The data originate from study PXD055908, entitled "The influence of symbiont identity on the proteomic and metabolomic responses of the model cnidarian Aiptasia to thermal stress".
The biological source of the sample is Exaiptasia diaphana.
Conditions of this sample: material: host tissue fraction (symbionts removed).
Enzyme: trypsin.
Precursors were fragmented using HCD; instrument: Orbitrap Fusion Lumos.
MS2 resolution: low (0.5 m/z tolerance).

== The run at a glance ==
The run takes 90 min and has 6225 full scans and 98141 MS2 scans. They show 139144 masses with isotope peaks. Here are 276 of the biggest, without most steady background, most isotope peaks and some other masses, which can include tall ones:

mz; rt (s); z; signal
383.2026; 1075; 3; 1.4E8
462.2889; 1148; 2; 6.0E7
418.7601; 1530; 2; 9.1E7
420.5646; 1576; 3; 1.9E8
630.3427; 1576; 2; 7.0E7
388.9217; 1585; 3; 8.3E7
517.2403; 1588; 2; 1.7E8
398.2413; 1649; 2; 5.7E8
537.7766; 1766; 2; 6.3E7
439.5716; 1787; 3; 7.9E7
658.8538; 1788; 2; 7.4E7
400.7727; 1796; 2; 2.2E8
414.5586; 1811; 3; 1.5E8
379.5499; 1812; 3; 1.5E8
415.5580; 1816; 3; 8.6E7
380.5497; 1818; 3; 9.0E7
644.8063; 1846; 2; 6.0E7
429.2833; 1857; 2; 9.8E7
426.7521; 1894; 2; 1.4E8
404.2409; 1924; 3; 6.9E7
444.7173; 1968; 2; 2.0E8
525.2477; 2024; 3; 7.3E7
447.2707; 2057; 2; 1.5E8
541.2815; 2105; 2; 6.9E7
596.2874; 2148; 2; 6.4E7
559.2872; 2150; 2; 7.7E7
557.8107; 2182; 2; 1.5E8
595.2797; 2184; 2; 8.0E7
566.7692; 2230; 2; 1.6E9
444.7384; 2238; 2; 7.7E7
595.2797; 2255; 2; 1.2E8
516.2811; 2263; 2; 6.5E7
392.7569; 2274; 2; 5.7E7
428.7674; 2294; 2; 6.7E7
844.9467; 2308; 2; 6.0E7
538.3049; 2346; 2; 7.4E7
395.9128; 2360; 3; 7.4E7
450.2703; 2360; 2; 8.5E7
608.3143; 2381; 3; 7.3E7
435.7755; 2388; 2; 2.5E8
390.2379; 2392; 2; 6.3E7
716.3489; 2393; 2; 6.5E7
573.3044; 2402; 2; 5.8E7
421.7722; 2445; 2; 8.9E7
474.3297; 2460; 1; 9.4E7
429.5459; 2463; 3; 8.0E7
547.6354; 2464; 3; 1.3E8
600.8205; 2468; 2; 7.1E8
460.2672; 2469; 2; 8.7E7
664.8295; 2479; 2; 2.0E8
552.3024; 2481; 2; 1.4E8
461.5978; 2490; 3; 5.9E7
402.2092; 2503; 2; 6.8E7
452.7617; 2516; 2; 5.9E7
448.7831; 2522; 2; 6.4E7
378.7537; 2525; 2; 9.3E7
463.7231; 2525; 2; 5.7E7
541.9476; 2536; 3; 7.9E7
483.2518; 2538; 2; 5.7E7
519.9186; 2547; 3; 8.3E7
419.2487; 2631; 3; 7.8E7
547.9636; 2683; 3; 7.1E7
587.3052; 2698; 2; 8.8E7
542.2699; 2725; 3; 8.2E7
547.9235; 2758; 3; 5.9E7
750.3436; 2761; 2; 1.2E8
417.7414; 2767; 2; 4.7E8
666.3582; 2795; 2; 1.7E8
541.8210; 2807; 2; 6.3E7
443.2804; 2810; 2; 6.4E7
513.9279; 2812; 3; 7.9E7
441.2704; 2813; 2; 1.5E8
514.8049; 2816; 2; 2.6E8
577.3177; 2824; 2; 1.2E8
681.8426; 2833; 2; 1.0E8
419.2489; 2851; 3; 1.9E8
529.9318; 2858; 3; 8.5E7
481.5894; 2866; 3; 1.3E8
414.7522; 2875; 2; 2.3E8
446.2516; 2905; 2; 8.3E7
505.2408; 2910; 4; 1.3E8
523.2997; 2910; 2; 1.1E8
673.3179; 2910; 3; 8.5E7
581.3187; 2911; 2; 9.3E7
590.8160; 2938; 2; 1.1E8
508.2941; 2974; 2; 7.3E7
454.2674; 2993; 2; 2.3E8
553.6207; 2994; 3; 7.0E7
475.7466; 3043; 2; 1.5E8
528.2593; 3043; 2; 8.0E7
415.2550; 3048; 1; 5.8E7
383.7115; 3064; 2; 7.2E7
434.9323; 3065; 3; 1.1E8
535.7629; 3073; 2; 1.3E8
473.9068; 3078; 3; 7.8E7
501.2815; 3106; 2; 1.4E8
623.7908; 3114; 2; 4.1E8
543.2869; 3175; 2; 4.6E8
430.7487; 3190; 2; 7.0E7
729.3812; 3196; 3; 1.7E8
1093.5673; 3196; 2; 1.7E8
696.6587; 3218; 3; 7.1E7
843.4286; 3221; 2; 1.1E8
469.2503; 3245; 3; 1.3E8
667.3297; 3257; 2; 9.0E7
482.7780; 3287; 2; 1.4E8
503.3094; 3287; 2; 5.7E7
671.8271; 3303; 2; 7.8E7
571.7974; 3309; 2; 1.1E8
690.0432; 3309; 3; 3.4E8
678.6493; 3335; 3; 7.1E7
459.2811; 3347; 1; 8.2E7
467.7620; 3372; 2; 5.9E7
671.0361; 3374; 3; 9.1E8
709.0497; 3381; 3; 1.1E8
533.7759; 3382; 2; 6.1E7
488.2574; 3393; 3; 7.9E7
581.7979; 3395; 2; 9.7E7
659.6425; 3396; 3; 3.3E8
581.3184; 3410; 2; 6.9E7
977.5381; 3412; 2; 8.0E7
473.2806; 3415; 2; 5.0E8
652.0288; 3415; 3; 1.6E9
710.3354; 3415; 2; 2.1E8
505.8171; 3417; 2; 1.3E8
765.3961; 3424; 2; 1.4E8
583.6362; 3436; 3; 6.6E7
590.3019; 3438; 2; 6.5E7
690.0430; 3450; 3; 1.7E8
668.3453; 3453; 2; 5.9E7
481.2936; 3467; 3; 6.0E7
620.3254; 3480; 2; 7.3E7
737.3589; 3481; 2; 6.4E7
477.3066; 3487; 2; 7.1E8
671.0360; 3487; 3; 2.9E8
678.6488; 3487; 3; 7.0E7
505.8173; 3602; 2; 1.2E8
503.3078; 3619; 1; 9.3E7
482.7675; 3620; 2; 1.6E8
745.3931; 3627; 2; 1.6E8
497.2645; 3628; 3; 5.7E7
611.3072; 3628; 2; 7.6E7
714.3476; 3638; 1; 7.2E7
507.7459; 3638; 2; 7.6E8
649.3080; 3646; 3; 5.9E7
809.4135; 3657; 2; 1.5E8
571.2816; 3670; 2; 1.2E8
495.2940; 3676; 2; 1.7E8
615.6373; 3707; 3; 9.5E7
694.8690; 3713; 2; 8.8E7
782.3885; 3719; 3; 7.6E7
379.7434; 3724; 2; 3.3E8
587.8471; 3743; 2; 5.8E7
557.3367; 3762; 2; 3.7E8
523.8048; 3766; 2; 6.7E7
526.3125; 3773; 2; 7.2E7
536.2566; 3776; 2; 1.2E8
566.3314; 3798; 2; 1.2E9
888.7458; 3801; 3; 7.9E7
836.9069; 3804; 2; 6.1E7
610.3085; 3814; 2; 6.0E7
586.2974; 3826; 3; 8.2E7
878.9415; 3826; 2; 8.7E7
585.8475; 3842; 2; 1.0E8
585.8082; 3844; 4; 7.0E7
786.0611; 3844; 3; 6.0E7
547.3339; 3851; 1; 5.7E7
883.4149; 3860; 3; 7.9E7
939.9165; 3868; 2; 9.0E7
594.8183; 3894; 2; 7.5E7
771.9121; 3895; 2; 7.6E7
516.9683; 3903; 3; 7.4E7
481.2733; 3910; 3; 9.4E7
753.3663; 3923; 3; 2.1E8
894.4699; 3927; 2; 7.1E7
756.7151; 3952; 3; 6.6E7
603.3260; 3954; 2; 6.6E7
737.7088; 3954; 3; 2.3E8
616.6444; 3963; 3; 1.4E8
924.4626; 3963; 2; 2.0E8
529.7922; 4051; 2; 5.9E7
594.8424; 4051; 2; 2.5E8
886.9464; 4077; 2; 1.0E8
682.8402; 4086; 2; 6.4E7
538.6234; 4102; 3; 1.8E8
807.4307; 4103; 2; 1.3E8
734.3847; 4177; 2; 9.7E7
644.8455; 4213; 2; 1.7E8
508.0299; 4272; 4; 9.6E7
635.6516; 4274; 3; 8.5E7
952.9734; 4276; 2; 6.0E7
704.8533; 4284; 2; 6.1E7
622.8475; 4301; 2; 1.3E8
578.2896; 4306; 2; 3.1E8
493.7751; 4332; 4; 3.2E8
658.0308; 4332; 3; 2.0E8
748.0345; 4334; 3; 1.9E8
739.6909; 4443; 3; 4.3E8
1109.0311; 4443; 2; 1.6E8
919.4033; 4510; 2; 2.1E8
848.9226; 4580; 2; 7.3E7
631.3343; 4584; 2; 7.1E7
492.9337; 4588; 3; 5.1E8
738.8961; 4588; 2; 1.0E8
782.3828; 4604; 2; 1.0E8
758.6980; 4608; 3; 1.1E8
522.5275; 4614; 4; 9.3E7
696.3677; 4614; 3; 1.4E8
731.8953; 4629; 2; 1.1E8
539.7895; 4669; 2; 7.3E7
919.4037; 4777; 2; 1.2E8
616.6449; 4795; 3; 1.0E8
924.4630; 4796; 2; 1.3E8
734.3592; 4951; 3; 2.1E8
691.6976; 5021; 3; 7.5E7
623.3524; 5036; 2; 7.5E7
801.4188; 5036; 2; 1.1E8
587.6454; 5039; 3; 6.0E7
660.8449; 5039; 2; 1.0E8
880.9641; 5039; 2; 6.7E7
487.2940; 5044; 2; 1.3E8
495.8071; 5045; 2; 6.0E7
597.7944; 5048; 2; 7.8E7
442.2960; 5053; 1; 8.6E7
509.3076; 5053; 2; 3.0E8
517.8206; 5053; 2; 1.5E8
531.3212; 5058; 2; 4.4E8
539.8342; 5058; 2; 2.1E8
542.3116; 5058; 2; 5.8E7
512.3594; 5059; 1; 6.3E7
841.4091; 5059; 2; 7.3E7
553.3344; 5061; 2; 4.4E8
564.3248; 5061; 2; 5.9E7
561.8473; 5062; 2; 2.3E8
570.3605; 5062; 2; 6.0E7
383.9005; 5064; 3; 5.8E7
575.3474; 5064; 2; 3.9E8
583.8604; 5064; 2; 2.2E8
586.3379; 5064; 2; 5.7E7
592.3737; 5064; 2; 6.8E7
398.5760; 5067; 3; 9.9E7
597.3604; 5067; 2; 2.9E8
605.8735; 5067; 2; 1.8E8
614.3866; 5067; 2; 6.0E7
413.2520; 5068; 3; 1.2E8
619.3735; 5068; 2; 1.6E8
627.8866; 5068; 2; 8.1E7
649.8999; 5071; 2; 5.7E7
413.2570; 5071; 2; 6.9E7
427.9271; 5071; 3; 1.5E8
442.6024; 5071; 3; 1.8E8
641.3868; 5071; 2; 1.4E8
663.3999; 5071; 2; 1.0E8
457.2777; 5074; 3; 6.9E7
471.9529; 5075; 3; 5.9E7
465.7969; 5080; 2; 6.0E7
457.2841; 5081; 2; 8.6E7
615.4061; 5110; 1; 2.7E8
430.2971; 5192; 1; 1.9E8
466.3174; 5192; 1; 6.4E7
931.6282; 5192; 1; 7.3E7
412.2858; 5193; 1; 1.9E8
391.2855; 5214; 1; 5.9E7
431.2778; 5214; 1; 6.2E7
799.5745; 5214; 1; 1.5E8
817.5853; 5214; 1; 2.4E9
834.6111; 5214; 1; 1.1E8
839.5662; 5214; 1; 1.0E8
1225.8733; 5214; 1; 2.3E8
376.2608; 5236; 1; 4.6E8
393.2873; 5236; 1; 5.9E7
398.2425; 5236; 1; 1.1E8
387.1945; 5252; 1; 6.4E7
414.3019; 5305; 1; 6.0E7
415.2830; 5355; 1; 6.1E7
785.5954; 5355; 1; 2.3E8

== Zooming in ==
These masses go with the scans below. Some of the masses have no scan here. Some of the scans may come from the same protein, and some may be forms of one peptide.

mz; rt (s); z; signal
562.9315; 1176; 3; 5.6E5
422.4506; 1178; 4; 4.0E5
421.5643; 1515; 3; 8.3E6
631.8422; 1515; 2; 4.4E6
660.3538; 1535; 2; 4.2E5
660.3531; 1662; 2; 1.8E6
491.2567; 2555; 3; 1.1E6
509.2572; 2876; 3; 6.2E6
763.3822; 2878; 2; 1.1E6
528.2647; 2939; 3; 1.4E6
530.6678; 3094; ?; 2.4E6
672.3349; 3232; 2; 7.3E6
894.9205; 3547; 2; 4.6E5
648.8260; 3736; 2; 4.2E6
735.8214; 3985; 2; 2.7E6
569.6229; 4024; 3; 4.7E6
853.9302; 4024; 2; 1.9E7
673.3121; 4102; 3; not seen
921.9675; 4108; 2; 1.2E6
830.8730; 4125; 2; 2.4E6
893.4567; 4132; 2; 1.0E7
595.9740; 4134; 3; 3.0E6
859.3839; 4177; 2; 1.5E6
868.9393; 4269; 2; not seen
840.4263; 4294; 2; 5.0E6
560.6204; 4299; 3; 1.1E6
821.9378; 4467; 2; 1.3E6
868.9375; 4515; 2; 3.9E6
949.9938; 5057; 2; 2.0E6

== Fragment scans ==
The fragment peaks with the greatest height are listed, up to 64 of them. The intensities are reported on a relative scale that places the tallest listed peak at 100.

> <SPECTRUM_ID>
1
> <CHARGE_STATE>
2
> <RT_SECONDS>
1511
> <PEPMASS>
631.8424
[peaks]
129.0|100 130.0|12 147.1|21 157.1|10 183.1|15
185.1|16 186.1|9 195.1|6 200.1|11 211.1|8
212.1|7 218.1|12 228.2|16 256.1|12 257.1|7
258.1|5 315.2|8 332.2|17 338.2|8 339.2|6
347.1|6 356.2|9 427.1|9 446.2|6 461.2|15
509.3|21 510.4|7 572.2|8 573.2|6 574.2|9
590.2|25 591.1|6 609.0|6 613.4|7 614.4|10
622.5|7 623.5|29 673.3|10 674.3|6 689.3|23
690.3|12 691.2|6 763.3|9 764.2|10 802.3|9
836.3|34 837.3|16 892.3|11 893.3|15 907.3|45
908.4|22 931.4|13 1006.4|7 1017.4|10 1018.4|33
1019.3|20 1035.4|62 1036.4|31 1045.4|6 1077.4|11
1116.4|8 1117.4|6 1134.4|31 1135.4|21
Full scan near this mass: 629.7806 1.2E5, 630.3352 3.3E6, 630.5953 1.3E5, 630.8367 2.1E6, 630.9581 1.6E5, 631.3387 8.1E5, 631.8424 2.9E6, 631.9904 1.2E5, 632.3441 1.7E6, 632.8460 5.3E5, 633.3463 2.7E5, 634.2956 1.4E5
Possible sequences: {"KVQAFVEENAK": 0.99}
Protein: phosphoenolpyruvate carboxykinase (GTP) (A0A913X244)
Fragment assignments:
* 147.1 = y1
* 218.1 = y2
* 332.2 = y3
* 461.2 = y4
* 590.2 = y5
* 689.3 = y6
* 836.3 = y7
* 907.3 = y8
* 1035.4 = y9
* 1134.4 = y10
* 228.2 = b2
* 356.2 = b3
* 427.1 = b4
* 574.2 = b5
* 673.3 = b6
* 802.3 = b7
* 931.4 = b8
* 1045.4 = b9
* 129.0 = y1-H2O
* 315.2 = y3-NH3
* 572.2 = y5-H2O
* 509.3 = y9-H2O 2+
* 211.1 = b2-NH3
* 338.2 = b3-H2O
* 200.1 = a2
* 591.1 = y5 isotope
* 674.3 = b6 isotope
* 690.3 = y6 isotope
* 837.3 = y7 isotope
* 908.4 = y8 isotope
* 1036.4 = y9 isotope
* 1135.4 = y10 isotope

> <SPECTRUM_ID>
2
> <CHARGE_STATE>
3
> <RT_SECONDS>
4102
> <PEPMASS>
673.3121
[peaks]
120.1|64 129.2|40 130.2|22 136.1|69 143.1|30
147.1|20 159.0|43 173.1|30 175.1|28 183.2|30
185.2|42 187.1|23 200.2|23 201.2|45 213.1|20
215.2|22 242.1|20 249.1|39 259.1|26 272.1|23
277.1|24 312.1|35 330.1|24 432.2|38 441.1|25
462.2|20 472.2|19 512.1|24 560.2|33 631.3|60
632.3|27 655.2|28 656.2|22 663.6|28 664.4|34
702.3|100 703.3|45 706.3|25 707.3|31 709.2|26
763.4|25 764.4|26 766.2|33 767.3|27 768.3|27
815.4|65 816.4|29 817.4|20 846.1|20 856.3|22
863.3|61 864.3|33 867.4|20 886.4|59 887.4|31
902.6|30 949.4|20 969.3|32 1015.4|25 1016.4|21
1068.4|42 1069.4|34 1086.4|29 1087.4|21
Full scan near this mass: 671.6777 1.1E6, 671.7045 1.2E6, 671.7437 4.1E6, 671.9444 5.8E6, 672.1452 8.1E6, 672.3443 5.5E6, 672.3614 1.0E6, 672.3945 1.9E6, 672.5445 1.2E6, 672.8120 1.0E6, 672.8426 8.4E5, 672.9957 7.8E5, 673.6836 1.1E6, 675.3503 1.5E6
Possible sequences: none found

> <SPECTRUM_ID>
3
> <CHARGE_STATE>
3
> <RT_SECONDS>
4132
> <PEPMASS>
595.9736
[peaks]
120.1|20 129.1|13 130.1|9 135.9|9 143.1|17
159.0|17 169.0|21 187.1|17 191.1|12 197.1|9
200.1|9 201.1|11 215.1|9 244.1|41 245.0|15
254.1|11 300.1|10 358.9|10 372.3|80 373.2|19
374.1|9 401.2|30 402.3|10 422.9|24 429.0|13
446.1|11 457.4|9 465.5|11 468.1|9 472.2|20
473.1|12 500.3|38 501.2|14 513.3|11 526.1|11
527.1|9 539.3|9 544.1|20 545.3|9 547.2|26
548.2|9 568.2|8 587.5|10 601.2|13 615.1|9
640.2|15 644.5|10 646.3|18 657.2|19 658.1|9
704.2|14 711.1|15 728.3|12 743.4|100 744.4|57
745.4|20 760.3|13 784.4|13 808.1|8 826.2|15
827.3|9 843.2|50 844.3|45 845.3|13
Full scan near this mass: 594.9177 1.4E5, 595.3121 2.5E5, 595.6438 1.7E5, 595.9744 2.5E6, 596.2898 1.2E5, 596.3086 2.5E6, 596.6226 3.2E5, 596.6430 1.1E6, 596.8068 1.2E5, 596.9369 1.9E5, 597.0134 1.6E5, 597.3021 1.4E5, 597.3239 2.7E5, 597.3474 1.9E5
Possible sequences: {"ANNEDIADVTPVGFVPK": 0.99}
Protein: phosphoenolpyruvate carboxykinase (GTP) (A0A913X244)
Fragment assignments:
* 244.1 = y2
* 547.2 = y5
* 646.3 = y6
* 743.4 = y7
* 372.3 = y7 2+
* 429.0 = b4
* 544.1 = b5
* 657.2 = b6
* 728.3 = b7
* 843.2 = b8
* 526.1 = b5-H2O
* 472.2 = y9 2+ or y4-H2O
* 120.1 = immonium F
* 545.3 = b5 isotope
* 548.2 = y5 isotope
* 658.1 = b6 isotope
* 744.4 = y7 isotope

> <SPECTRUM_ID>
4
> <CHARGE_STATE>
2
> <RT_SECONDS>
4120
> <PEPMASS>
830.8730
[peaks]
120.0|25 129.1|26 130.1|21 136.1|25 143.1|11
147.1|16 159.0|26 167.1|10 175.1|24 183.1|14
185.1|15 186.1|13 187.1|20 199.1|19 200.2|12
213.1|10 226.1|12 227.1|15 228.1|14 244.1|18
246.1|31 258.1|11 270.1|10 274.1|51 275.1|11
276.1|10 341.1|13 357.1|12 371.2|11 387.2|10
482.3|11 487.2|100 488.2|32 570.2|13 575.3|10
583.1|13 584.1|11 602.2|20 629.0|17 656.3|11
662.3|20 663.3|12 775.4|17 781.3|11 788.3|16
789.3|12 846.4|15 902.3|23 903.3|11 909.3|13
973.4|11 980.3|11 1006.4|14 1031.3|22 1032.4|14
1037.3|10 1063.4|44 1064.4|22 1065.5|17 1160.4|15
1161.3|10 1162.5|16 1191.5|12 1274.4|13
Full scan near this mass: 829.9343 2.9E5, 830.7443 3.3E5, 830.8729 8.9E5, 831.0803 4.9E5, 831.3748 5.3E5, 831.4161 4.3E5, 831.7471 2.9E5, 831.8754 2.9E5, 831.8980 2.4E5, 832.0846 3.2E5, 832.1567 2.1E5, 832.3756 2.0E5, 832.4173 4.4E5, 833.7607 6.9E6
Possible sequences: {"SWLNEENWDPASGR": 0.99}
Protein: phosphoenolpyruvate carboxykinase (GTP) (A0A913X244)
Fragment assignments:
* 175.1 = y1
* 487.2 = y5
* 602.2 = y6
* 788.3 = y7
* 902.3 = y8
* 1031.3 = y9
* 1160.4 = y10
* 1274.4 = y11
* 274.1 = b2
* 387.2 = b3
* 246.1 = a2
* 159.0 = immonium W
* 488.2 = y5 isotope
* 903.3 = y8 isotope
* 1032.4 = y9 isotope
* 1161.3 = y10 isotope

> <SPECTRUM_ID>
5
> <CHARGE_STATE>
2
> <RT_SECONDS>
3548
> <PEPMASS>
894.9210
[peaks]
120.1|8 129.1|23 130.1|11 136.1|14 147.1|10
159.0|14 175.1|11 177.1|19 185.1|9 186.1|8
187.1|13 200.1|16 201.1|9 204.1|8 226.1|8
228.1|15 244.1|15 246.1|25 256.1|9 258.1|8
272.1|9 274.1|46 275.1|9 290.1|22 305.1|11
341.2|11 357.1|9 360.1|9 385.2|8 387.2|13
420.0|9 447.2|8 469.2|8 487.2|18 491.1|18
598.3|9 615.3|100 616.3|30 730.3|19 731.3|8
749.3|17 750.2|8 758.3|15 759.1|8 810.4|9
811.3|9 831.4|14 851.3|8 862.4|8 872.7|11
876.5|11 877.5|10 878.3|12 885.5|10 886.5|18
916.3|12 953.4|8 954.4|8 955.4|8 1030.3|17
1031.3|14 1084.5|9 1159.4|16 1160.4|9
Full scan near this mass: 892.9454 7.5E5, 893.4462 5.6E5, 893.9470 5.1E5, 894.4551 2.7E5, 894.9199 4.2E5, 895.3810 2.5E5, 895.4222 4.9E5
Relative to scan 4, this peptide measures about 128.10 Da heavier. Shared peaks include scan 4's b2 and b3. Moved by the same mass: scan 4's y5 to 615.3 (y6 here), y6 to 730.3 (y7 here), y7 to 916.3 (y8 here), y8 to 1030.3 (y9 here), y9 to 1159.4 (y10 here).
Possible sequences: {"SWLNEENWDPASGRK": 0.98}
Protein: phosphoenolpyruvate carboxykinase (GTP) (A0A913X244)
Fragment assignments:
* 147.1 = y1
* 360.1 = y3
* 447.2 = y4
* 615.3 = y6
* 730.3 = y7
* 916.3 = y8
* 1030.3 = y9
* 1159.4 = y10
* 758.3 = y13 2+
* 851.3 = y14 2+
* 274.1 = b2
* 387.2 = b3
* 129.1 = y1-H2O
* 598.3 = y6-NH3
* 256.1 = b2-H2O
* 246.1 = a2
* 159.0 = immonium W
* 616.3 = y6 isotope
* 1160.4 = y10 isotope

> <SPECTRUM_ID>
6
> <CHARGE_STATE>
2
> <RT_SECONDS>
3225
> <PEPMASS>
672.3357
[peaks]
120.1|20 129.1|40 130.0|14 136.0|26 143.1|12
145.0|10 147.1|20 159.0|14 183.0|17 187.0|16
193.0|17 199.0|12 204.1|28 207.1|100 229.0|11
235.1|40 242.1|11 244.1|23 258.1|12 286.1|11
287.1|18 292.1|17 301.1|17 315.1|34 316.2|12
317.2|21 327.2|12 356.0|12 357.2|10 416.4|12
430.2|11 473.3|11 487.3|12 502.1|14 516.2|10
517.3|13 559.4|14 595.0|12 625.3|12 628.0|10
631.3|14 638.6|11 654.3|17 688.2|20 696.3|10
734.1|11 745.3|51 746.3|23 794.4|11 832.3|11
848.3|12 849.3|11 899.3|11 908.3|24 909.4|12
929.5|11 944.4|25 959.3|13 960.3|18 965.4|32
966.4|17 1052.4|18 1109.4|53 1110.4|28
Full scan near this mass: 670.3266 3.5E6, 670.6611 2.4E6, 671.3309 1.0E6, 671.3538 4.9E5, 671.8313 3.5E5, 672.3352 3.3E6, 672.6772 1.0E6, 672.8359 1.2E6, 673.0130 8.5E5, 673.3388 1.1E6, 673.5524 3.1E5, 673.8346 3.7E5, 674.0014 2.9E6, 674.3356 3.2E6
Possible sequences: {"SFGSGYGGNSLLGK": 0.99}
Protein: phosphoenolpyruvate carboxykinase (GTP) (A0A913X244)
Fragment assignments:
* 147.1 = y1
* 204.1 = y2
* 317.2 = y3
* 430.2 = y4
* 517.3 = y5
* 631.3 = y6
* 688.2 = y7
* 745.3 = y8
* 908.3 = y9
* 965.4 = y10
* 1052.4 = y11
* 1109.4 = y12
* 235.1 = b2
* 292.1 = b3
* 129.1 = y1-H2O
* 187.0 = y2-NH3
* 207.1 = a2
* 120.1 = immonium F
* 136.0 = immonium Y
* 746.3 = y8 isotope
* 909.4 = y9 isotope
* 966.4 = y10 isotope
* 1110.4 = y12 isotope

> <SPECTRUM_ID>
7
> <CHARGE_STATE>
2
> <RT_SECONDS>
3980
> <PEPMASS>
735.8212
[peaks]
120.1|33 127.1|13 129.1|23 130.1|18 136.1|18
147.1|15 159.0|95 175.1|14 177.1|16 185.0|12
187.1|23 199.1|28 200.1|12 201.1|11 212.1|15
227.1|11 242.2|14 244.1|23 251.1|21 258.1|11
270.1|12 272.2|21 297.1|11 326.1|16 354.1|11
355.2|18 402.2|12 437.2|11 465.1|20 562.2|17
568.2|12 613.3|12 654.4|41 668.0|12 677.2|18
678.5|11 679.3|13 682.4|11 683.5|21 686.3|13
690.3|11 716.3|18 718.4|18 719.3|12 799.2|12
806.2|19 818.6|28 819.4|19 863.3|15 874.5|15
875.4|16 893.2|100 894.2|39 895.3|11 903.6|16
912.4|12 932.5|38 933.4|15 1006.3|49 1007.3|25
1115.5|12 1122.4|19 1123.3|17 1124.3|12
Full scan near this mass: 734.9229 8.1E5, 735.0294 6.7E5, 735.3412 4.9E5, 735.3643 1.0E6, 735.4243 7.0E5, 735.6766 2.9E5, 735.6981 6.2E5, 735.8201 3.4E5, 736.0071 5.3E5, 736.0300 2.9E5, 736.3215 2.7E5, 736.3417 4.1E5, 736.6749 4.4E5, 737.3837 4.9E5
Possible sequences: {"DYWLSEC[+57.0215]DNLR": 0.95}
Protein: phosphoenolpyruvate carboxykinase (GTP) (A0A913X244)
Fragment assignments:
* 175.1 = y1
* 402.2 = y3
* 677.2 = y5
* 806.2 = y6
* 893.2 = y7
* 1006.3 = y8
* 465.1 = b3
* 270.1 = y2-H2O
* 251.1 = a2
* 437.2 = a3
* 136.1 = immonium Y
* 159.0 = immonium W
* 894.2 = y7 isotope
* 1007.3 = y8 isotope

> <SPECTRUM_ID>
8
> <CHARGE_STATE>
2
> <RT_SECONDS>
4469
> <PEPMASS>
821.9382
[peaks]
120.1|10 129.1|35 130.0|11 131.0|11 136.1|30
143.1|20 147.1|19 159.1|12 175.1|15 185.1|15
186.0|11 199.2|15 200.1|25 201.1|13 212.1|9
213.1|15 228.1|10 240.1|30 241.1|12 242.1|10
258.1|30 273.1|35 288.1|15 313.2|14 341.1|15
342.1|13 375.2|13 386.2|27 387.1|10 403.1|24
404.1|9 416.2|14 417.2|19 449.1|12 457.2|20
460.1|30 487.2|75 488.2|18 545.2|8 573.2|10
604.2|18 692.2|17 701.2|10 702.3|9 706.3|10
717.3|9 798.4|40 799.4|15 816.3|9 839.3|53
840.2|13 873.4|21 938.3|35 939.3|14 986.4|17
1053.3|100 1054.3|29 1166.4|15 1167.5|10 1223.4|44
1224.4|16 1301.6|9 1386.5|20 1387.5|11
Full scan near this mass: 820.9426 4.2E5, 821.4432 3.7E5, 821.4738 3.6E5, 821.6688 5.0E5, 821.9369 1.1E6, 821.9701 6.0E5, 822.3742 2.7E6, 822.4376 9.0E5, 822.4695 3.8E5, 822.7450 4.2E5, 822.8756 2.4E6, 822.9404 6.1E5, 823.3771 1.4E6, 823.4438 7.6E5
Possible sequences: {"[+57.0215]-TNLAM[+15.9949]LQPTIPGWK": 0.75, "other": 0.25}
Protein: phosphoenolpyruvate carboxykinase (GTP) (A0A913X244), if the peptide is right
Fragment assignments:
* 147.1 = y1
* 487.2 = y4
* 701.2 = y6
* 798.4 = y7
* 273.1 = b2
* 386.2 = b3
* 457.2 = b4
* 604.2 = b5
* 717.3 = b6
* 129.1 = y1-H2O
* 131.0 = a1
* 488.2 = y4 isotope
* 799.4 = y7 isotope

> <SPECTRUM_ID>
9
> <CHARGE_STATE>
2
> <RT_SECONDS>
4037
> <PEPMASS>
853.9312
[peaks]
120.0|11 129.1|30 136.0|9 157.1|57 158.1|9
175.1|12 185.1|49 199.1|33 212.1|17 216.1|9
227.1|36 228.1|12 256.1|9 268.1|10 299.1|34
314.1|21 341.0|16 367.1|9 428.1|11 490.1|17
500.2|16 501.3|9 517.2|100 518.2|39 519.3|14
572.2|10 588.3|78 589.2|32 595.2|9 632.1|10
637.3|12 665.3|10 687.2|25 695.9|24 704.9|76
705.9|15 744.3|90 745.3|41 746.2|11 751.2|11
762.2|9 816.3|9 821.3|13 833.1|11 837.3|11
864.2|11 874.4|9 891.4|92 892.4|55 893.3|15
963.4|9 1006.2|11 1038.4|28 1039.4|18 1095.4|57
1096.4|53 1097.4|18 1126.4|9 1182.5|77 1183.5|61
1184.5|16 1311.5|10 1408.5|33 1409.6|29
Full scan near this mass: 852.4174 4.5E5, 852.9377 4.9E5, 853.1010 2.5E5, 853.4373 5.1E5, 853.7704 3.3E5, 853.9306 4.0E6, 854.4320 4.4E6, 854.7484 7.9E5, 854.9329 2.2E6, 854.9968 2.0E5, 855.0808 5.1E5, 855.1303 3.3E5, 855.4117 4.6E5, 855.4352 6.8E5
Possible sequences: {"AINPESGFFGVAPGTSR": 0.99}
Protein: phosphoenolpyruvate carboxykinase (GTP) (A0A913X244)
Fragment assignments:
* 175.1 = y1
* 517.2 = y5
* 588.3 = y6
* 687.2 = y7
* 744.3 = y8
* 891.4 = y9
* 1038.4 = y10
* 1095.4 = y11
* 1182.5 = y12
* 1311.5 = y13
* 1408.5 = y14
* 704.9 = y14 2+
* 185.1 = b2
* 299.1 = b3
* 816.3 = b8
* 963.4 = b9
* 500.2 = y5-NH3
* 695.9 = y14-H2O 2+
* 595.2 = b6-NH3
* 157.1 = a2
* 120.0 = immonium F
* 518.2 = y5 isotope
* 589.2 = y6 isotope
* 745.3 = y8 isotope
* 892.4 = y9 isotope
* 1039.4 = y10 isotope
* 1183.5 = y12 isotope
* 1409.6 = y14 isotope

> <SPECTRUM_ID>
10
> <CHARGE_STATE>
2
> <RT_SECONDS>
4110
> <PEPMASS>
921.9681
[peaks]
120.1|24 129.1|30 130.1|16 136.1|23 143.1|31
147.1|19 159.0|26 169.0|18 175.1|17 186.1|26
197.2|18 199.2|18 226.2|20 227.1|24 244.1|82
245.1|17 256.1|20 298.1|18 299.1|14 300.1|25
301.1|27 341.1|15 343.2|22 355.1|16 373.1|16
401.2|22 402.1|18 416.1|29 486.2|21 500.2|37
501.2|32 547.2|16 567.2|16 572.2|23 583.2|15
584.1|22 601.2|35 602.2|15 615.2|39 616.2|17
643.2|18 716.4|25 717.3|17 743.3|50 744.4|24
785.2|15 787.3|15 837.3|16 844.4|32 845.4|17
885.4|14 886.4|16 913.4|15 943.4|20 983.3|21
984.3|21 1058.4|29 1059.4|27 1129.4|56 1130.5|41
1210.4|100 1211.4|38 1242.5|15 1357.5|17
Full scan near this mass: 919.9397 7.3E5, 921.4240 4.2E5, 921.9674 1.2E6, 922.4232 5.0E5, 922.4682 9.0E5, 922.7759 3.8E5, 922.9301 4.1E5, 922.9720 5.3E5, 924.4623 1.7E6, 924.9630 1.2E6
Compared with scan 3, this peptide measures about 57.02 Da heavier. The peaks in common include that scan's y2, y5 and y7. Shifted by that mass: scan 3's b4 to 486.2, b5 to 601.2, b7 to 785.2.
Possible sequences: {"ANNE[+57.0215]DIADVTPVGFVPK": 0.70, "other": 0.30}
Protein: phosphoenolpyruvate carboxykinase (GTP) (A0A913X244), if the peptide is right
Fragment assignments:
* 147.1 = y1
* 244.1 = y2
* 343.2 = y3
* 547.2 = y5
* 743.3 = y7
* 844.4 = y8
* 943.4 = y9
* 1058.4 = y10
* 1129.4 = y11
* 1242.5 = y12
* 1357.5 = y13
* 886.4 = y16 2+
* 186.1 = b2
* 300.1 = b3
* 486.2 = b4
* 601.2 = b5
* 785.2 = b7
* 129.1 = y1-H2O
* 226.2 = y2-H2O
* 227.1 = y2-NH3
* 169.0 = b2-NH3
* 583.2 = b5-H2O
* 584.1 = b5-NH3
* 120.1 = immonium F
* 602.2 = b5 isotope
* 744.4 = y7 isotope
* 845.4 = y8 isotope
* 1130.5 = y11 isotope

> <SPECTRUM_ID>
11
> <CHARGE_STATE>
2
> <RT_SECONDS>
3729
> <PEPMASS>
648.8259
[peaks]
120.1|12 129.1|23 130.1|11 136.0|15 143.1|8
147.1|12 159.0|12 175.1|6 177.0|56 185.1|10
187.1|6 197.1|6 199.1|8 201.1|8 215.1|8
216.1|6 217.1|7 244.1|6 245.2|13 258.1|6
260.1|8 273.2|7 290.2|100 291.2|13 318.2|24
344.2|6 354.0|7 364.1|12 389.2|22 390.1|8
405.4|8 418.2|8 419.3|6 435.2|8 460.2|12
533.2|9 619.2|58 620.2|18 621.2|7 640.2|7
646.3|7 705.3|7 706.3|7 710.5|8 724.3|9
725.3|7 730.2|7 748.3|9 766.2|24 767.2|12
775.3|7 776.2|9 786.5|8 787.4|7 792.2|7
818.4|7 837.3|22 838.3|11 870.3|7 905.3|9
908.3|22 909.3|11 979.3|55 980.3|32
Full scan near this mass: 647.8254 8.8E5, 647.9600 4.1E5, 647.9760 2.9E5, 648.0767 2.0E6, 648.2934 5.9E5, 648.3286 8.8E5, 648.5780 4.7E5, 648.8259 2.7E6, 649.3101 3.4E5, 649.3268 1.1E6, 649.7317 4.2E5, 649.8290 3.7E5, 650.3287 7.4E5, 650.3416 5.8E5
Possible sequences: {"[+57.0215]-FIAAAFPSAC[+57.0215]GK": 0.65, "other": 0.35}
Protein: phosphoenolpyruvate carboxykinase (GTP) (A0A913X244), if the peptide is right
Fragment assignments:
* 147.1 = y1
* 364.1 = y3
* 435.2 = y4
* 619.2 = y6
* 766.2 = y7
* 837.3 = y8
* 908.3 = y9
* 979.3 = y10
* 318.2 = b2
* 389.2 = b3
* 460.2 = b4
* 775.3 = b7
* 129.1 = y1-H2O
* 187.1 = y2-NH3
* 748.3 = y7-H2O
* 177.0 = a1
* 290.2 = a2
* 120.1 = immonium F
* 390.1 = b3 isotope
* 620.2 = y6 isotope
* 767.2 = y7 isotope
* 838.3 = y8 isotope
* 909.3 = y9 isotope
* 980.3 = y10 isotope

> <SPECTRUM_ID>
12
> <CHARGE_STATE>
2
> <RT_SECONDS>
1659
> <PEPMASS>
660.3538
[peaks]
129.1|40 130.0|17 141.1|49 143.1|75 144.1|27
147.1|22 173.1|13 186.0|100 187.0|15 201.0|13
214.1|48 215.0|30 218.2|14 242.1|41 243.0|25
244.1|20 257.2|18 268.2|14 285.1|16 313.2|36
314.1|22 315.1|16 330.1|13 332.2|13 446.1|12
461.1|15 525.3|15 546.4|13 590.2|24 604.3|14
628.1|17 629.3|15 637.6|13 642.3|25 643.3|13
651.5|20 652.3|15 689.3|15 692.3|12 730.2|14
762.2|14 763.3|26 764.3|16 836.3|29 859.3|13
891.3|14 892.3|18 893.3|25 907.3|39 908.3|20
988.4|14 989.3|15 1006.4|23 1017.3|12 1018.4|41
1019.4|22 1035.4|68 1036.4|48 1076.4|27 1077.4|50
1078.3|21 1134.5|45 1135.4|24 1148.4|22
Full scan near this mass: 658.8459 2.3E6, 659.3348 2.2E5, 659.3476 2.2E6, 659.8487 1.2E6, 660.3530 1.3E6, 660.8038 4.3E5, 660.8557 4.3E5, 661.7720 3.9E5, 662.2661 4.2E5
Against scan 1, this peptide measures about 57.02 Da heavier. Recurring here: scan 1's y3, y4, y5, y6, y7, y8, y9 and y10. Shifted by that mass: that scan's b2 to 285.1, b6 to 730.2, b7 to 859.3, b8 to 988.4.
Possible sequences: {"[+57.0215]-KVQAFVEENAK": 0.75, "K[+57.0215]VQAFVEENAK": 0.15}
Protein: phosphoenolpyruvate carboxykinase (GTP) (A0A913X244)
Fragment assignments (best match):
* 147.1 = y1
* 218.2 = y2
* 332.2 = y3
* 461.1 = y4
* 590.2 = y5
* 689.3 = y6
* 836.3 = y7
* 907.3 = y8
* 1035.4 = y9
* 1134.5 = y10
* 186.0 = b1
* 285.1 = b2
* 730.2 = b6
* 859.3 = b7
* 988.4 = b8
* 129.1 = y1-H2O
* 201.0 = y2-NH3
* 1018.4 = y9-NH3
* 268.2 = b2-NH3
* 651.5 = precursor-H2O 2+
* 908.3 = y8 isotope
* 1019.4 = y9-NH3 isotope
* 1036.4 = y9 isotope
* 1135.4 = y10 isotope

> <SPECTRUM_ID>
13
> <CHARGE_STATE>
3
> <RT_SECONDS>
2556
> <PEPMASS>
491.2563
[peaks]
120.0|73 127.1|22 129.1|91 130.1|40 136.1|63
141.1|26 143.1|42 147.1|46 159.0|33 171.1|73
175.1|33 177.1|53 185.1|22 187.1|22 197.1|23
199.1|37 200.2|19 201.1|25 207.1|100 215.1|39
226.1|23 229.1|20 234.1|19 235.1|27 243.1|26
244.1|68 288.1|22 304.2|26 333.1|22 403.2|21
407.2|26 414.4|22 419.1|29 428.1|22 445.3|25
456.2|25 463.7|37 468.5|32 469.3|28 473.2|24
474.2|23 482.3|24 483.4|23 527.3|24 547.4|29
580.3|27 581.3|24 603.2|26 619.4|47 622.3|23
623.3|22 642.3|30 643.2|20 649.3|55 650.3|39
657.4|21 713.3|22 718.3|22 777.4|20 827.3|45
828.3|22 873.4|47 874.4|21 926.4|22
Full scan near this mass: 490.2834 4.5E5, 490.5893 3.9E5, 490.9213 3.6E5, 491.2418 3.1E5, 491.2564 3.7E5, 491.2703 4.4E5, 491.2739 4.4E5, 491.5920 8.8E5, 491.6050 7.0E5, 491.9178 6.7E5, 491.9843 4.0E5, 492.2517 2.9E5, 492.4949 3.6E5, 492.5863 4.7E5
Relative to scan 6, this peptide measures about 128.09 Da heavier. Shared peaks include scan 6's b2 and y1. Shifted by that mass: that scan's y3 to 445.3 (y4 here), y8 to 873.4 (y9 here).
Possible sequences: {"SFGSGYGGNSLLGKK": 0.75, "other": 0.25}
Protein: phosphoenolpyruvate carboxykinase (GTP) (A0A913X244), if the peptide is right
Fragment assignments:
* 147.1 = y1
* 445.3 = y4
* 873.4 = y9
* 547.4 = y11 2+
* 619.4 = y13 2+
* 235.1 = b2
* 713.3 = b8
* 827.3 = b9
* 414.4 = b9 2+
* 129.1 = y1-H2O
* 207.1 = a2
* 428.1 = y4-NH3 or y9-H2O 2+
* 120.0 = immonium F
* 136.1 = immonium Y
* 828.3 = b9 isotope
* 874.4 = y9 isotope

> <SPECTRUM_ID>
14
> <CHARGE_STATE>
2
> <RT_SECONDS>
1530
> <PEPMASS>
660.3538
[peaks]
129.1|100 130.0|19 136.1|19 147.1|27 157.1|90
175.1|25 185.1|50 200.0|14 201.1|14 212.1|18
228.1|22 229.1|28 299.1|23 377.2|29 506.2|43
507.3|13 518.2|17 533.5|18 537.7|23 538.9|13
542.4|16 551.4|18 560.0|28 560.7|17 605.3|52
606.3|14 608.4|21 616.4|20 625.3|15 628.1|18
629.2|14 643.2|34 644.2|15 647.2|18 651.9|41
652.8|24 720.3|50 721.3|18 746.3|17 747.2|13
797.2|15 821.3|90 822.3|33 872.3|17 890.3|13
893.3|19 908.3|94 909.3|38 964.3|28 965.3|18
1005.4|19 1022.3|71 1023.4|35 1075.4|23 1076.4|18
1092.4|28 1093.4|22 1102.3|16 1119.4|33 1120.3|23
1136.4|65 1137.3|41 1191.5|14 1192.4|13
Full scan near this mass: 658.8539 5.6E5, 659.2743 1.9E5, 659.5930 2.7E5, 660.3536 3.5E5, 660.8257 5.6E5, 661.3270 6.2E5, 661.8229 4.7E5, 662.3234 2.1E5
Relative to scan 1, this peptide measures about 57.02 Da heavier. The peaks in common include scan 1's b2 and y1. Shifted by that mass: that scan's b9 to 1102.3, y4 to 518.2, y5 to 647.2, y6 to 746.3, y7 to 893.3.
Possible sequences: {"KVQAFVEE[+57.0215]NAK": 0.65, "KVQAFVE[+57.0215]ENAK": 0.05, "other": 0.30}
Protein: phosphoenolpyruvate carboxykinase (GTP) (A0A913X244), if the peptide is right
Fragment assignments (best match):
* 147.1 = y1
* 518.2 = y4
* 647.2 = y5
* 746.3 = y6
* 893.3 = y7
* 964.3 = y8
* 1092.4 = y9
* 1191.5 = y10
* 228.1 = b2
* 1102.3 = b9
* 129.1 = y1-H2O
* 201.1 = y2-NH3
* 1075.4 = y9-NH3
* 200.0 = a2 or y2-H2O
* 965.3 = y8 isotope
* 1076.4 = y9-NH3 isotope
* 1093.4 = y9 isotope
* 1192.4 = y10 isotope

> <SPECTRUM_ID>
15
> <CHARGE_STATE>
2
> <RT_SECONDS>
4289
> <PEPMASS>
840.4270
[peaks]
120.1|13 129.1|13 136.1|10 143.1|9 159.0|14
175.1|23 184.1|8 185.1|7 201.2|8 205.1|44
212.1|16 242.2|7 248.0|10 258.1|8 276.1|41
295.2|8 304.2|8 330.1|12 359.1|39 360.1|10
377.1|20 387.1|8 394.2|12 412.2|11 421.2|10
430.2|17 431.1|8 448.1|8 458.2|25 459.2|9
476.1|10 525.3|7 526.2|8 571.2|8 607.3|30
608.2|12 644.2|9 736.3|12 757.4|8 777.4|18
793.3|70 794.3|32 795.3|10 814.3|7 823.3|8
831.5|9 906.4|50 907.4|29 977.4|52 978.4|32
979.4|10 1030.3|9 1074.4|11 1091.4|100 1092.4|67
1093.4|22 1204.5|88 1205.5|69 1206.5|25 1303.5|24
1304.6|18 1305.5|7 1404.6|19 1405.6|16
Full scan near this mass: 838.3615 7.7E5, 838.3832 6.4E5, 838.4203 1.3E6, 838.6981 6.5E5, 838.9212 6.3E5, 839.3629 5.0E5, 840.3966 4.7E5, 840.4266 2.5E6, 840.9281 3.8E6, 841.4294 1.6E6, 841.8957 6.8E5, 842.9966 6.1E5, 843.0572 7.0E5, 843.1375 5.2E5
Possible sequences: {"M[+15.9949]GATVLNALGEGEFVR": 0.99}
Protein: phosphoenolpyruvate carboxykinase (GTP) (A0A913X244)
Fragment assignments:
* 175.1 = y1
* 421.2 = y3
* 607.3 = y5
* 736.3 = y6
* 793.3 = y7
* 906.4 = y8
* 977.4 = y9
* 1091.4 = y10
* 1204.5 = y11
* 1303.5 = y12
* 1404.6 = y13
* 205.1 = b2
* 276.1 = b3
* 377.1 = b4
* 476.1 = b5
* 1074.4 = y10-NH3
* 258.1 = b3-H2O
* 359.1 = b4-H2O
* 458.2 = b5-H2O
* 571.2 = b6-H2O
* 757.4 = b8-NH3
* 248.0 = a3
* 448.1 = a5
* 831.5 = precursor-H2O 2+
* 120.1 = immonium F
* 360.1 = b4-H2O isotope
* 459.2 = b5-H2O isotope
* 608.2 = y5 isotope
* 794.3 = y7 isotope
* 907.4 = y8 isotope
* 978.4 = y9 isotope
* 1092.4 = y10 isotope
* 1205.5 = y11 isotope
* 1304.6 = y12 isotope
* 1405.6 = y13 isotope

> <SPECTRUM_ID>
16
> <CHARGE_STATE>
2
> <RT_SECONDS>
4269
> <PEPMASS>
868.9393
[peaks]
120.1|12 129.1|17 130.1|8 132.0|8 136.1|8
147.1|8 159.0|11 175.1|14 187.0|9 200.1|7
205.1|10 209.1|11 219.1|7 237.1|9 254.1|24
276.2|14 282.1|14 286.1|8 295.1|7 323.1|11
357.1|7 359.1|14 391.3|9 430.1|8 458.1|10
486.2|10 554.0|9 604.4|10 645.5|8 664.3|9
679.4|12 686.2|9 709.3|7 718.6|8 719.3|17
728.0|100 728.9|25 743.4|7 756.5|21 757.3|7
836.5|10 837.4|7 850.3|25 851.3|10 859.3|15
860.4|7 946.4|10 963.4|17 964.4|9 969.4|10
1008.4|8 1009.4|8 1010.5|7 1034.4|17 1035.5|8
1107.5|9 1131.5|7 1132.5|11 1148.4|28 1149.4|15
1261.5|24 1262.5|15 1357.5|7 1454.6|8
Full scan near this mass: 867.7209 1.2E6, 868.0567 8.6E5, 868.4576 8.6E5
Against scan 15, the neutral mass is about 57.02 Da heavier. Shared peaks include scan 15's b2, b3 and y1. Shifted by that mass: that scan's y5 to 664.3, y7 to 850.3, y8 to 963.4, y9 to 1034.4, y10 to 1148.4.
Possible sequences: {"M[+15.9949]GATVLNALGEGE[+57.0215]FVR": 0.65, "M[+15.9949]GATVLNALGE[+57.0215]GEFVR": 0.05, "other": 0.30}
Protein: phosphoenolpyruvate carboxykinase (GTP) (A0A913X244), if the peptide is right
Fragment assignments (best match):
* 175.1 = y1
* 664.3 = y5
* 850.3 = y7
* 963.4 = y8
* 1034.4 = y9
* 1148.4 = y10
* 1261.5 = y11
* 205.1 = b2
* 276.2 = b3
* 946.4 = y8-NH3
* 1131.5 = y10-NH3
* 187.0 = b2-H2O
* 359.1 = b4-H2O
* 458.1 = b5-H2O
* 686.2 = b7-NH3
* 120.1 = immonium F
* 851.3 = y7 isotope
* 964.4 = y8 isotope
* 1035.5 = y9 isotope
* 1149.4 = y10 isotope
* 1262.5 = y11 isotope

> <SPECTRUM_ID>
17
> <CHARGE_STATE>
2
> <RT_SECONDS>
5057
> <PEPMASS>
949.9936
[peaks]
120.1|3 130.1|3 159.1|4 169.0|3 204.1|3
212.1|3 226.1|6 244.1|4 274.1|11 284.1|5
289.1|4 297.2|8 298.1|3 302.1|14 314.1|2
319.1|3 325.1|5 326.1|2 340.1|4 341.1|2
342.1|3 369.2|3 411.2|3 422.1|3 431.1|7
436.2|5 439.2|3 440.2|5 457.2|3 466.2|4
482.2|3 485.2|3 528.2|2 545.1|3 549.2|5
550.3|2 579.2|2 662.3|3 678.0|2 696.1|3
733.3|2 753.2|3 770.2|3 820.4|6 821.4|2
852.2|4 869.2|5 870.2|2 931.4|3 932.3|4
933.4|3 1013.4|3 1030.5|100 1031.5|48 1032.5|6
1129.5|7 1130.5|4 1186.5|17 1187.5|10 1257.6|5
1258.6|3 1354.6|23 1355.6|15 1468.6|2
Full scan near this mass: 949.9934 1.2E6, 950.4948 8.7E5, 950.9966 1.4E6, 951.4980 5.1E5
Possible sequences: {"DWENPAGVPISAILFGGR": 0.99}
Protein: phosphoenolpyruvate carboxykinase (GTP) (A0A913X244)
Fragment assignments:
* 289.1 = y3
* 436.2 = y4
* 549.2 = y5
* 662.3 = y6
* 733.3 = y7
* 820.4 = y8
* 1030.5 = y10
* 1129.5 = y11
* 1186.5 = y12
* 1257.6 = y13
* 1354.6 = y14
* 1468.6 = y15
* 302.1 = b2
* 431.1 = b3
* 545.1 = b4
* 770.2 = b7
* 869.2 = b8
* 1013.4 = y10-NH3
* 284.1 = b2-H2O
* 528.2 = b4-NH3
* 696.1 = b6-NH3
* 753.2 = b7-NH3
* 852.2 = b8-NH3
* 274.1 = a2
* 120.1 = immonium F
* 159.1 = immonium W
* 821.4 = y8 isotope
* 870.2 = b8 isotope
* 1031.5 = y10 isotope
* 1130.5 = y11 isotope
* 1187.5 = y12 isotope
* 1258.6 = y13 isotope
* 1355.6 = y14 isotope

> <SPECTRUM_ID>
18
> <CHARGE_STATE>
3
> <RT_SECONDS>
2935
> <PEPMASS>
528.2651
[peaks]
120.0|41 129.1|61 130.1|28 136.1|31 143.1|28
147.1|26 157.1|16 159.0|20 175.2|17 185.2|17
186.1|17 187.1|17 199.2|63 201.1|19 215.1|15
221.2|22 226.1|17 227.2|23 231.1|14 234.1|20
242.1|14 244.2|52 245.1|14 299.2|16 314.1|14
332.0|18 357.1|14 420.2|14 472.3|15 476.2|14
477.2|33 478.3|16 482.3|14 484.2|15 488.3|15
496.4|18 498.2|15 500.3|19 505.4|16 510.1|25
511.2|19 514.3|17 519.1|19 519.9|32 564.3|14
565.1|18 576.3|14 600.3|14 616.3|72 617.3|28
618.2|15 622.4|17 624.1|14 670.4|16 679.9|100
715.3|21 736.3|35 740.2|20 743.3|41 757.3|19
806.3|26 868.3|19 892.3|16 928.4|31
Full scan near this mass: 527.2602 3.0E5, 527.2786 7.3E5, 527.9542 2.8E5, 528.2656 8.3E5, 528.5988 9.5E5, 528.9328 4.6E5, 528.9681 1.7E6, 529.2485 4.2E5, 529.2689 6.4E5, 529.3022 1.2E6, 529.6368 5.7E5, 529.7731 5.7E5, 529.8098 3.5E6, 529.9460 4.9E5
Possible sequences: unknown

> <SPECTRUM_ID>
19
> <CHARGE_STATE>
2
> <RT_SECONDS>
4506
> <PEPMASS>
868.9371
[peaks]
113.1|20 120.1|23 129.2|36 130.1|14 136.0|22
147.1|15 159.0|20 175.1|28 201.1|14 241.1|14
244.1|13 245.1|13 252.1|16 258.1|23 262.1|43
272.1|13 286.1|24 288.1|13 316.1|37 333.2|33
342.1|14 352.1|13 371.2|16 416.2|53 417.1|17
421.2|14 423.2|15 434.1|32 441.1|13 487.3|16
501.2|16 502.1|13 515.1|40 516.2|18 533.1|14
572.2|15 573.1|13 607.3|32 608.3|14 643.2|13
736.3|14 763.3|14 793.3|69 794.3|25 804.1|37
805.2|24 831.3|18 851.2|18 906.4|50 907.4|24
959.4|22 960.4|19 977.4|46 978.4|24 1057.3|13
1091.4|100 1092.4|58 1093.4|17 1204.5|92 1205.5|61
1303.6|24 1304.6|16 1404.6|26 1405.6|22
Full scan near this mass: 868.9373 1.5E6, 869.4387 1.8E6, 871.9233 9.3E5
Possible sequences: {"[+57.0215]-M[+15.9949]GATVLNALGEGEFVR": 0.30, "other": 0.70}
Protein: phosphoenolpyruvate carboxykinase (GTP) (A0A913X244), if the peptide is right
Fragment assignments:
* 175.1 = y1
* 421.2 = y3
* 607.3 = y5
* 736.3 = y6
* 793.3 = y7
* 906.4 = y8
* 977.4 = y9
* 1091.4 = y10
* 1204.5 = y11
* 1303.6 = y12
* 1404.6 = y13
* 262.1 = b2
* 333.2 = b3
* 434.1 = b4
* 533.1 = b5
* 831.3 = b8
* 959.4 = y9-H2O
* 244.1 = b2-H2O
* 416.2 = b4-H2O
* 515.1 = b5-H2O
* 120.1 = immonium F
* 417.1 = b4-H2O isotope
* 516.2 = b5-H2O isotope
* 608.3 = y5 isotope
* 794.3 = y7 isotope
* 907.4 = y8 isotope
* 978.4 = y9 isotope
* 1092.4 = y10 isotope
* 1205.5 = y11 isotope
* 1304.6 = y12 isotope
* 1405.6 = y13 isotope

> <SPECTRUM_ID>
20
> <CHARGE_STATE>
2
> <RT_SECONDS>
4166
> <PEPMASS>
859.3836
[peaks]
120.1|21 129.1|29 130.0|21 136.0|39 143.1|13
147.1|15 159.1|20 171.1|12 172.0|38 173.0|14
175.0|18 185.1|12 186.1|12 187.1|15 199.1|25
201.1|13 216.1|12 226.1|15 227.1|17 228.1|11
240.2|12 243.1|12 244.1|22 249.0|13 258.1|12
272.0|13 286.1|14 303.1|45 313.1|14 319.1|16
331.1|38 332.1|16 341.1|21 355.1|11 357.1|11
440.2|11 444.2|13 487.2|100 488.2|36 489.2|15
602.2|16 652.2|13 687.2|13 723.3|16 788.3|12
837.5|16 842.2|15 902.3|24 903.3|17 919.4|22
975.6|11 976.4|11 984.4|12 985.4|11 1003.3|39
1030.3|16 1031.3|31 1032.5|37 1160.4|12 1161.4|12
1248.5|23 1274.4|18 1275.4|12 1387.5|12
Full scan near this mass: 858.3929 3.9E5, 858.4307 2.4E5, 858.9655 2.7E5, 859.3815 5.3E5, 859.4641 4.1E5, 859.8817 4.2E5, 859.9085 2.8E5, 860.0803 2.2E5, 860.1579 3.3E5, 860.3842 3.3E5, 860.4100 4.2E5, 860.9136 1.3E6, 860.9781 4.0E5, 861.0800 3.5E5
Against scan 4, the neutral mass is about 57.02 Da heavier. Shared peaks include that scan's y1, y5, y6, y8, y9, y10 and y11. Shifted by that mass: that scan's b2 to 331.1, b3 to 444.2.
Possible sequences: {"[+57.0215]-SWLNEENWDPASGR": 0.70, "other": 0.30}
Protein: phosphoenolpyruvate carboxykinase (GTP) (A0A913X244), if the peptide is right
Fragment assignments:
* 175.0 = y1
* 319.1 = y3
* 487.2 = y5
* 602.2 = y6
* 902.3 = y8
* 1031.3 = y9
* 1160.4 = y10
* 1274.4 = y11
* 1387.5 = y12
* 331.1 = b2
* 444.2 = b3
* 687.2 = b5
* 313.1 = b2-H2O
* 303.1 = a2
* 788.3 = y7 or a6
* 159.1 = immonium W
* 488.2 = y5 isotope
* 903.3 = y8 isotope
* 1275.4 = y11 isotope

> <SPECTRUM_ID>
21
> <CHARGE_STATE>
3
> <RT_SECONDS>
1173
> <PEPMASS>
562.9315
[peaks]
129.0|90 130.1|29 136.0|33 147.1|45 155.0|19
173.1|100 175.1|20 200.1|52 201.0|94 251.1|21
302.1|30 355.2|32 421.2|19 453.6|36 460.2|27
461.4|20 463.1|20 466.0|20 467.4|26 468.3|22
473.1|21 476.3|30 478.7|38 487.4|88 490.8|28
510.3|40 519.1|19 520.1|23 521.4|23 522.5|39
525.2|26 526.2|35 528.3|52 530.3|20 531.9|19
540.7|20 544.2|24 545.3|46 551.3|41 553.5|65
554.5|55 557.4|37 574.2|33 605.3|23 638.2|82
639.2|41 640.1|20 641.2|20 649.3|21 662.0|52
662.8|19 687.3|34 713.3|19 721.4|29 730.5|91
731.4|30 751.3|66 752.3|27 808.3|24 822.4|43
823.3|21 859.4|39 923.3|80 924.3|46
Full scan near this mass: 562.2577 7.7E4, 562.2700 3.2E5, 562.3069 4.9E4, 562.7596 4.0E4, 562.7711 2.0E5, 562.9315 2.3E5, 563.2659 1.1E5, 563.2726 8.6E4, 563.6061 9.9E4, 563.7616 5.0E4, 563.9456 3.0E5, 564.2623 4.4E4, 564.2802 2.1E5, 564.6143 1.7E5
Possible sequences: {"NIHIC[+57.0215]DGTKEENEK": 0.99}
Protein: phosphoenolpyruvate carboxykinase (GTP) (A0A913X244)
Fragment assignments:
* 147.1 = y1
* 519.1 = y4
* 605.3 = y10 2+
* 662.0 = y11 2+
* 730.5 = y12 2+
* 487.4 = y12 3+
* 638.2 = b5
* 520.1 = b9 2+
* 649.3 = b11 2+
* 129.0 = y1-H2O
* 721.4 = y12-H2O 2+
* 460.2 = b4-H2O
* 200.1 = a2
* 525.2 = y9 2+ or y13 3+
* 639.2 = b5 isotope

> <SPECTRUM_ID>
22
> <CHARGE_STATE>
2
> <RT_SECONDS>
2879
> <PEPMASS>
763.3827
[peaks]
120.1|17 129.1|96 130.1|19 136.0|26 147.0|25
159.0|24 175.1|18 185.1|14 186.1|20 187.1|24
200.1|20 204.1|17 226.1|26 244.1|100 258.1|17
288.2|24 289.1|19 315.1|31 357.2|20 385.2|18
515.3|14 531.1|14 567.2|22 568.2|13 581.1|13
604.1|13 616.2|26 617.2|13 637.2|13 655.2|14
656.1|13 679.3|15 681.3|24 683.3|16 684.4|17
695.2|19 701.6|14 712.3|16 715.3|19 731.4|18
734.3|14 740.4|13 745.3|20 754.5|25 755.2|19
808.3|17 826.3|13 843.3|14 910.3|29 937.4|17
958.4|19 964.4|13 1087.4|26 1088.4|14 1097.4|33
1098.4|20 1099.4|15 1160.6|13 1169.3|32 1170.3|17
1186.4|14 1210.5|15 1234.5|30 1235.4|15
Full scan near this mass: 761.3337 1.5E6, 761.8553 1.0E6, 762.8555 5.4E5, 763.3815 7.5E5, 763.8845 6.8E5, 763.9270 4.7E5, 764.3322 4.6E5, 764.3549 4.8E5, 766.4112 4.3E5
Possible sequences: {"KYFEDQVGSDLPK": 0.99}
Protein: phosphoenolpyruvate carboxykinase (GTP) (A0A913X244)
Fragment assignments:
* 147.0 = y1
* 244.1 = y2
* 357.2 = y3
* 616.2 = y6
* 715.3 = y7
* 843.3 = y8
* 958.4 = y9
* 1087.4 = y10
* 1234.5 = y11
* 568.2 = b4
* 683.3 = b5
* 910.3 = b7
* 1169.3 = b10
* 129.1 = y1-H2O
* 226.1 = y2-H2O
* 655.2 = a5
* 754.5 = precursor-H2O 2+
* 120.1 = immonium F
* 136.0 = immonium Y
* 617.2 = y6 isotope
* 1088.4 = y10 isotope
* 1170.3 = b10 isotope
* 1235.4 = y11 isotope

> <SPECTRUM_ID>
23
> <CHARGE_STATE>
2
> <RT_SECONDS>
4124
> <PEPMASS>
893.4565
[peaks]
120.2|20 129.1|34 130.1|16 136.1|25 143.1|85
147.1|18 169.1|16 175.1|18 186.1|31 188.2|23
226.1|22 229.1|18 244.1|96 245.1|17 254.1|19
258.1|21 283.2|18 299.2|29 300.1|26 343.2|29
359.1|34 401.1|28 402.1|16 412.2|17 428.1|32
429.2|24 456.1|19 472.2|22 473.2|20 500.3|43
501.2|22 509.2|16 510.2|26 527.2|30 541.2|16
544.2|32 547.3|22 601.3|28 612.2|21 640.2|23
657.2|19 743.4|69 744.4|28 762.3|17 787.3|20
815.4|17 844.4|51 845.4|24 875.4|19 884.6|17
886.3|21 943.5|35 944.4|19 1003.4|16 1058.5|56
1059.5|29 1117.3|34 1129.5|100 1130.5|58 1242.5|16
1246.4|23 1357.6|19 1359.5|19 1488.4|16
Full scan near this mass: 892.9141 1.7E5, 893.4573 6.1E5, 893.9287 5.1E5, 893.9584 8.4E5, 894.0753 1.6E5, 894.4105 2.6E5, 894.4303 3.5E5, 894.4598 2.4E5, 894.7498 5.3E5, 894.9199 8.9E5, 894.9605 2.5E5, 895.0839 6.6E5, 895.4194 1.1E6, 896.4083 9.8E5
Same neutral mass as scan 3, at another charge and at about the same time. Recurring here: scan 3's b5, b6, y2, y5 and y7.
Possible sequences: {"ANNEDIADVTPVGFVPK": 0.99}
Protein: phosphoenolpyruvate carboxykinase (GTP) (A0A913X244)
Fragment assignments:
* 147.1 = y1
* 244.1 = y2
* 343.2 = y3
* 547.3 = y5
* 743.4 = y7
* 844.4 = y8
* 943.5 = y9
* 1058.5 = y10
* 1129.5 = y11
* 1242.5 = y12
* 1357.6 = y13
* 186.1 = b2
* 300.1 = b3
* 544.2 = b5
* 657.2 = b6
* 129.1 = y1-H2O
* 226.1 = y2-H2O
* 169.1 = b2-NH3
* 283.2 = b3-NH3
* 412.2 = b4-NH3
* 527.2 = b5-NH3
* 640.2 = b6-NH3
* 401.1 = a4
* 472.2 = y4-H2O or y9 2+
* 884.6 = precursor-H2O 2+
* 120.2 = immonium F
* 744.4 = y7 isotope
* 845.4 = y8 isotope
* 944.4 = y9 isotope
* 1059.5 = y10 isotope
* 1130.5 = y11 isotope

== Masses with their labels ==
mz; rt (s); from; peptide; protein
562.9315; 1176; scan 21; NIHIC[+57.0215]DGTKEENEK; phosphoenolpyruvate carboxykinase (GTP) (A0A913X244)
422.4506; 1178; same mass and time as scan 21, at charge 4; NIHIC[+57.0215]DGTKEENEK; phosphoenolpyruvate carboxykinase (GTP) (A0A913X244)
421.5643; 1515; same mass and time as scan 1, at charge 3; KVQAFVEENAK; phosphoenolpyruvate carboxykinase (GTP) (A0A913X244)
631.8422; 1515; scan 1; KVQAFVEENAK; phosphoenolpyruvate carboxykinase (GTP) (A0A913X244)
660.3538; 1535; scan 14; KVQAFVEE[+57.0215]NAK (uncertain); phosphoenolpyruvate carboxykinase (GTP) (A0A913X244), if the peptide is right
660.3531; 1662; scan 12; [+57.0215]-KVQAFVEENAK (site uncertain); phosphoenolpyruvate carboxykinase (GTP) (A0A913X244)
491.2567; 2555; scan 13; SFGSGYGGNSLLGKK (uncertain); phosphoenolpyruvate carboxykinase (GTP) (A0A913X244), if the peptide is right
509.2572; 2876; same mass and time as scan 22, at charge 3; KYFEDQVGSDLPK; phosphoenolpyruvate carboxykinase (GTP) (A0A913X244)
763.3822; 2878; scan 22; KYFEDQVGSDLPK; phosphoenolpyruvate carboxykinase (GTP) (A0A913X244)
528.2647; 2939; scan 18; not assigned; -
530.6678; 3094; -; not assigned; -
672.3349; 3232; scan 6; SFGSGYGGNSLLGK; phosphoenolpyruvate carboxykinase (GTP) (A0A913X244)
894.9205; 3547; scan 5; SWLNEENWDPASGRK; phosphoenolpyruvate carboxykinase (GTP) (A0A913X244)
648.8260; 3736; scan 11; [+57.0215]-FIAAAFPSAC[+57.0215]GK (uncertain); phosphoenolpyruvate carboxykinase (GTP) (A0A913X244), if the peptide is right
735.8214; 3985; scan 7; DYWLSEC[+57.0215]DNLR; phosphoenolpyruvate carboxykinase (GTP) (A0A913X244)
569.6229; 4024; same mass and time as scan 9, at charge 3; AINPESGFFGVAPGTSR; phosphoenolpyruvate carboxykinase (GTP) (A0A913X244)
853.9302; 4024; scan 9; AINPESGFFGVAPGTSR; phosphoenolpyruvate carboxykinase (GTP) (A0A913X244)
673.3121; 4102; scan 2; not assigned; -
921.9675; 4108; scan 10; ANNE[+57.0215]DIADVTPVGFVPK (uncertain); phosphoenolpyruvate carboxykinase (GTP) (A0A913X244), if the peptide is right
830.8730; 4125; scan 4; SWLNEENWDPASGR; phosphoenolpyruvate carboxykinase (GTP) (A0A913X244)
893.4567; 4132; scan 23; ANNEDIADVTPVGFVPK; phosphoenolpyruvate carboxykinase (GTP) (A0A913X244)
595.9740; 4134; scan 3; ANNEDIADVTPVGFVPK; phosphoenolpyruvate carboxykinase (GTP) (A0A913X244)
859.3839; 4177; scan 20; [+57.0215]-SWLNEENWDPASGR (uncertain); phosphoenolpyruvate carboxykinase (GTP) (A0A913X244), if the peptide is right
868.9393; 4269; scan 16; M[+15.9949]GATVLNALGEGE[+57.0215]FVR (uncertain); phosphoenolpyruvate carboxykinase (GTP) (A0A913X244), if the peptide is right
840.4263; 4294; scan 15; M[+15.9949]GATVLNALGEGEFVR; phosphoenolpyruvate carboxykinase (GTP) (A0A913X244)
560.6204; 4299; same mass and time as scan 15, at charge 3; M[+15.9949]GATVLNALGEGEFVR; phosphoenolpyruvate carboxykinase (GTP) (A0A913X244)
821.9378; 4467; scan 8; [+57.0215]-TNLAM[+15.9949]LQPTIPGWK (uncertain); phosphoenolpyruvate carboxykinase (GTP) (A0A913X244), if the peptide is right
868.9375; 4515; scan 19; [+57.0215]-M[+15.9949]GATVLNALGEGEFVR (only a guess); phosphoenolpyruvate carboxykinase (GTP) (A0A913X244), if the peptide is right
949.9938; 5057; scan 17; DWENPAGVPISAILFGGR; phosphoenolpyruvate carboxykinase (GTP) (A0A913X244)

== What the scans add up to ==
- Scans 1, 3, 4, 5, 6, 7, 9, 12, 15, 17, 21, 22 and 23: 11 peptides of phosphoenolpyruvate carboxykinase (GTP) (A0A913X244). These scans cover residues 46-56, 62-75, 197-212, 252-265, 347-363, 406-420, 441-458, 565-581 and 606-629 of its 644 residues. Scans 8, 10, 11, 13, 14, 16, 19 and 20 may belong here too.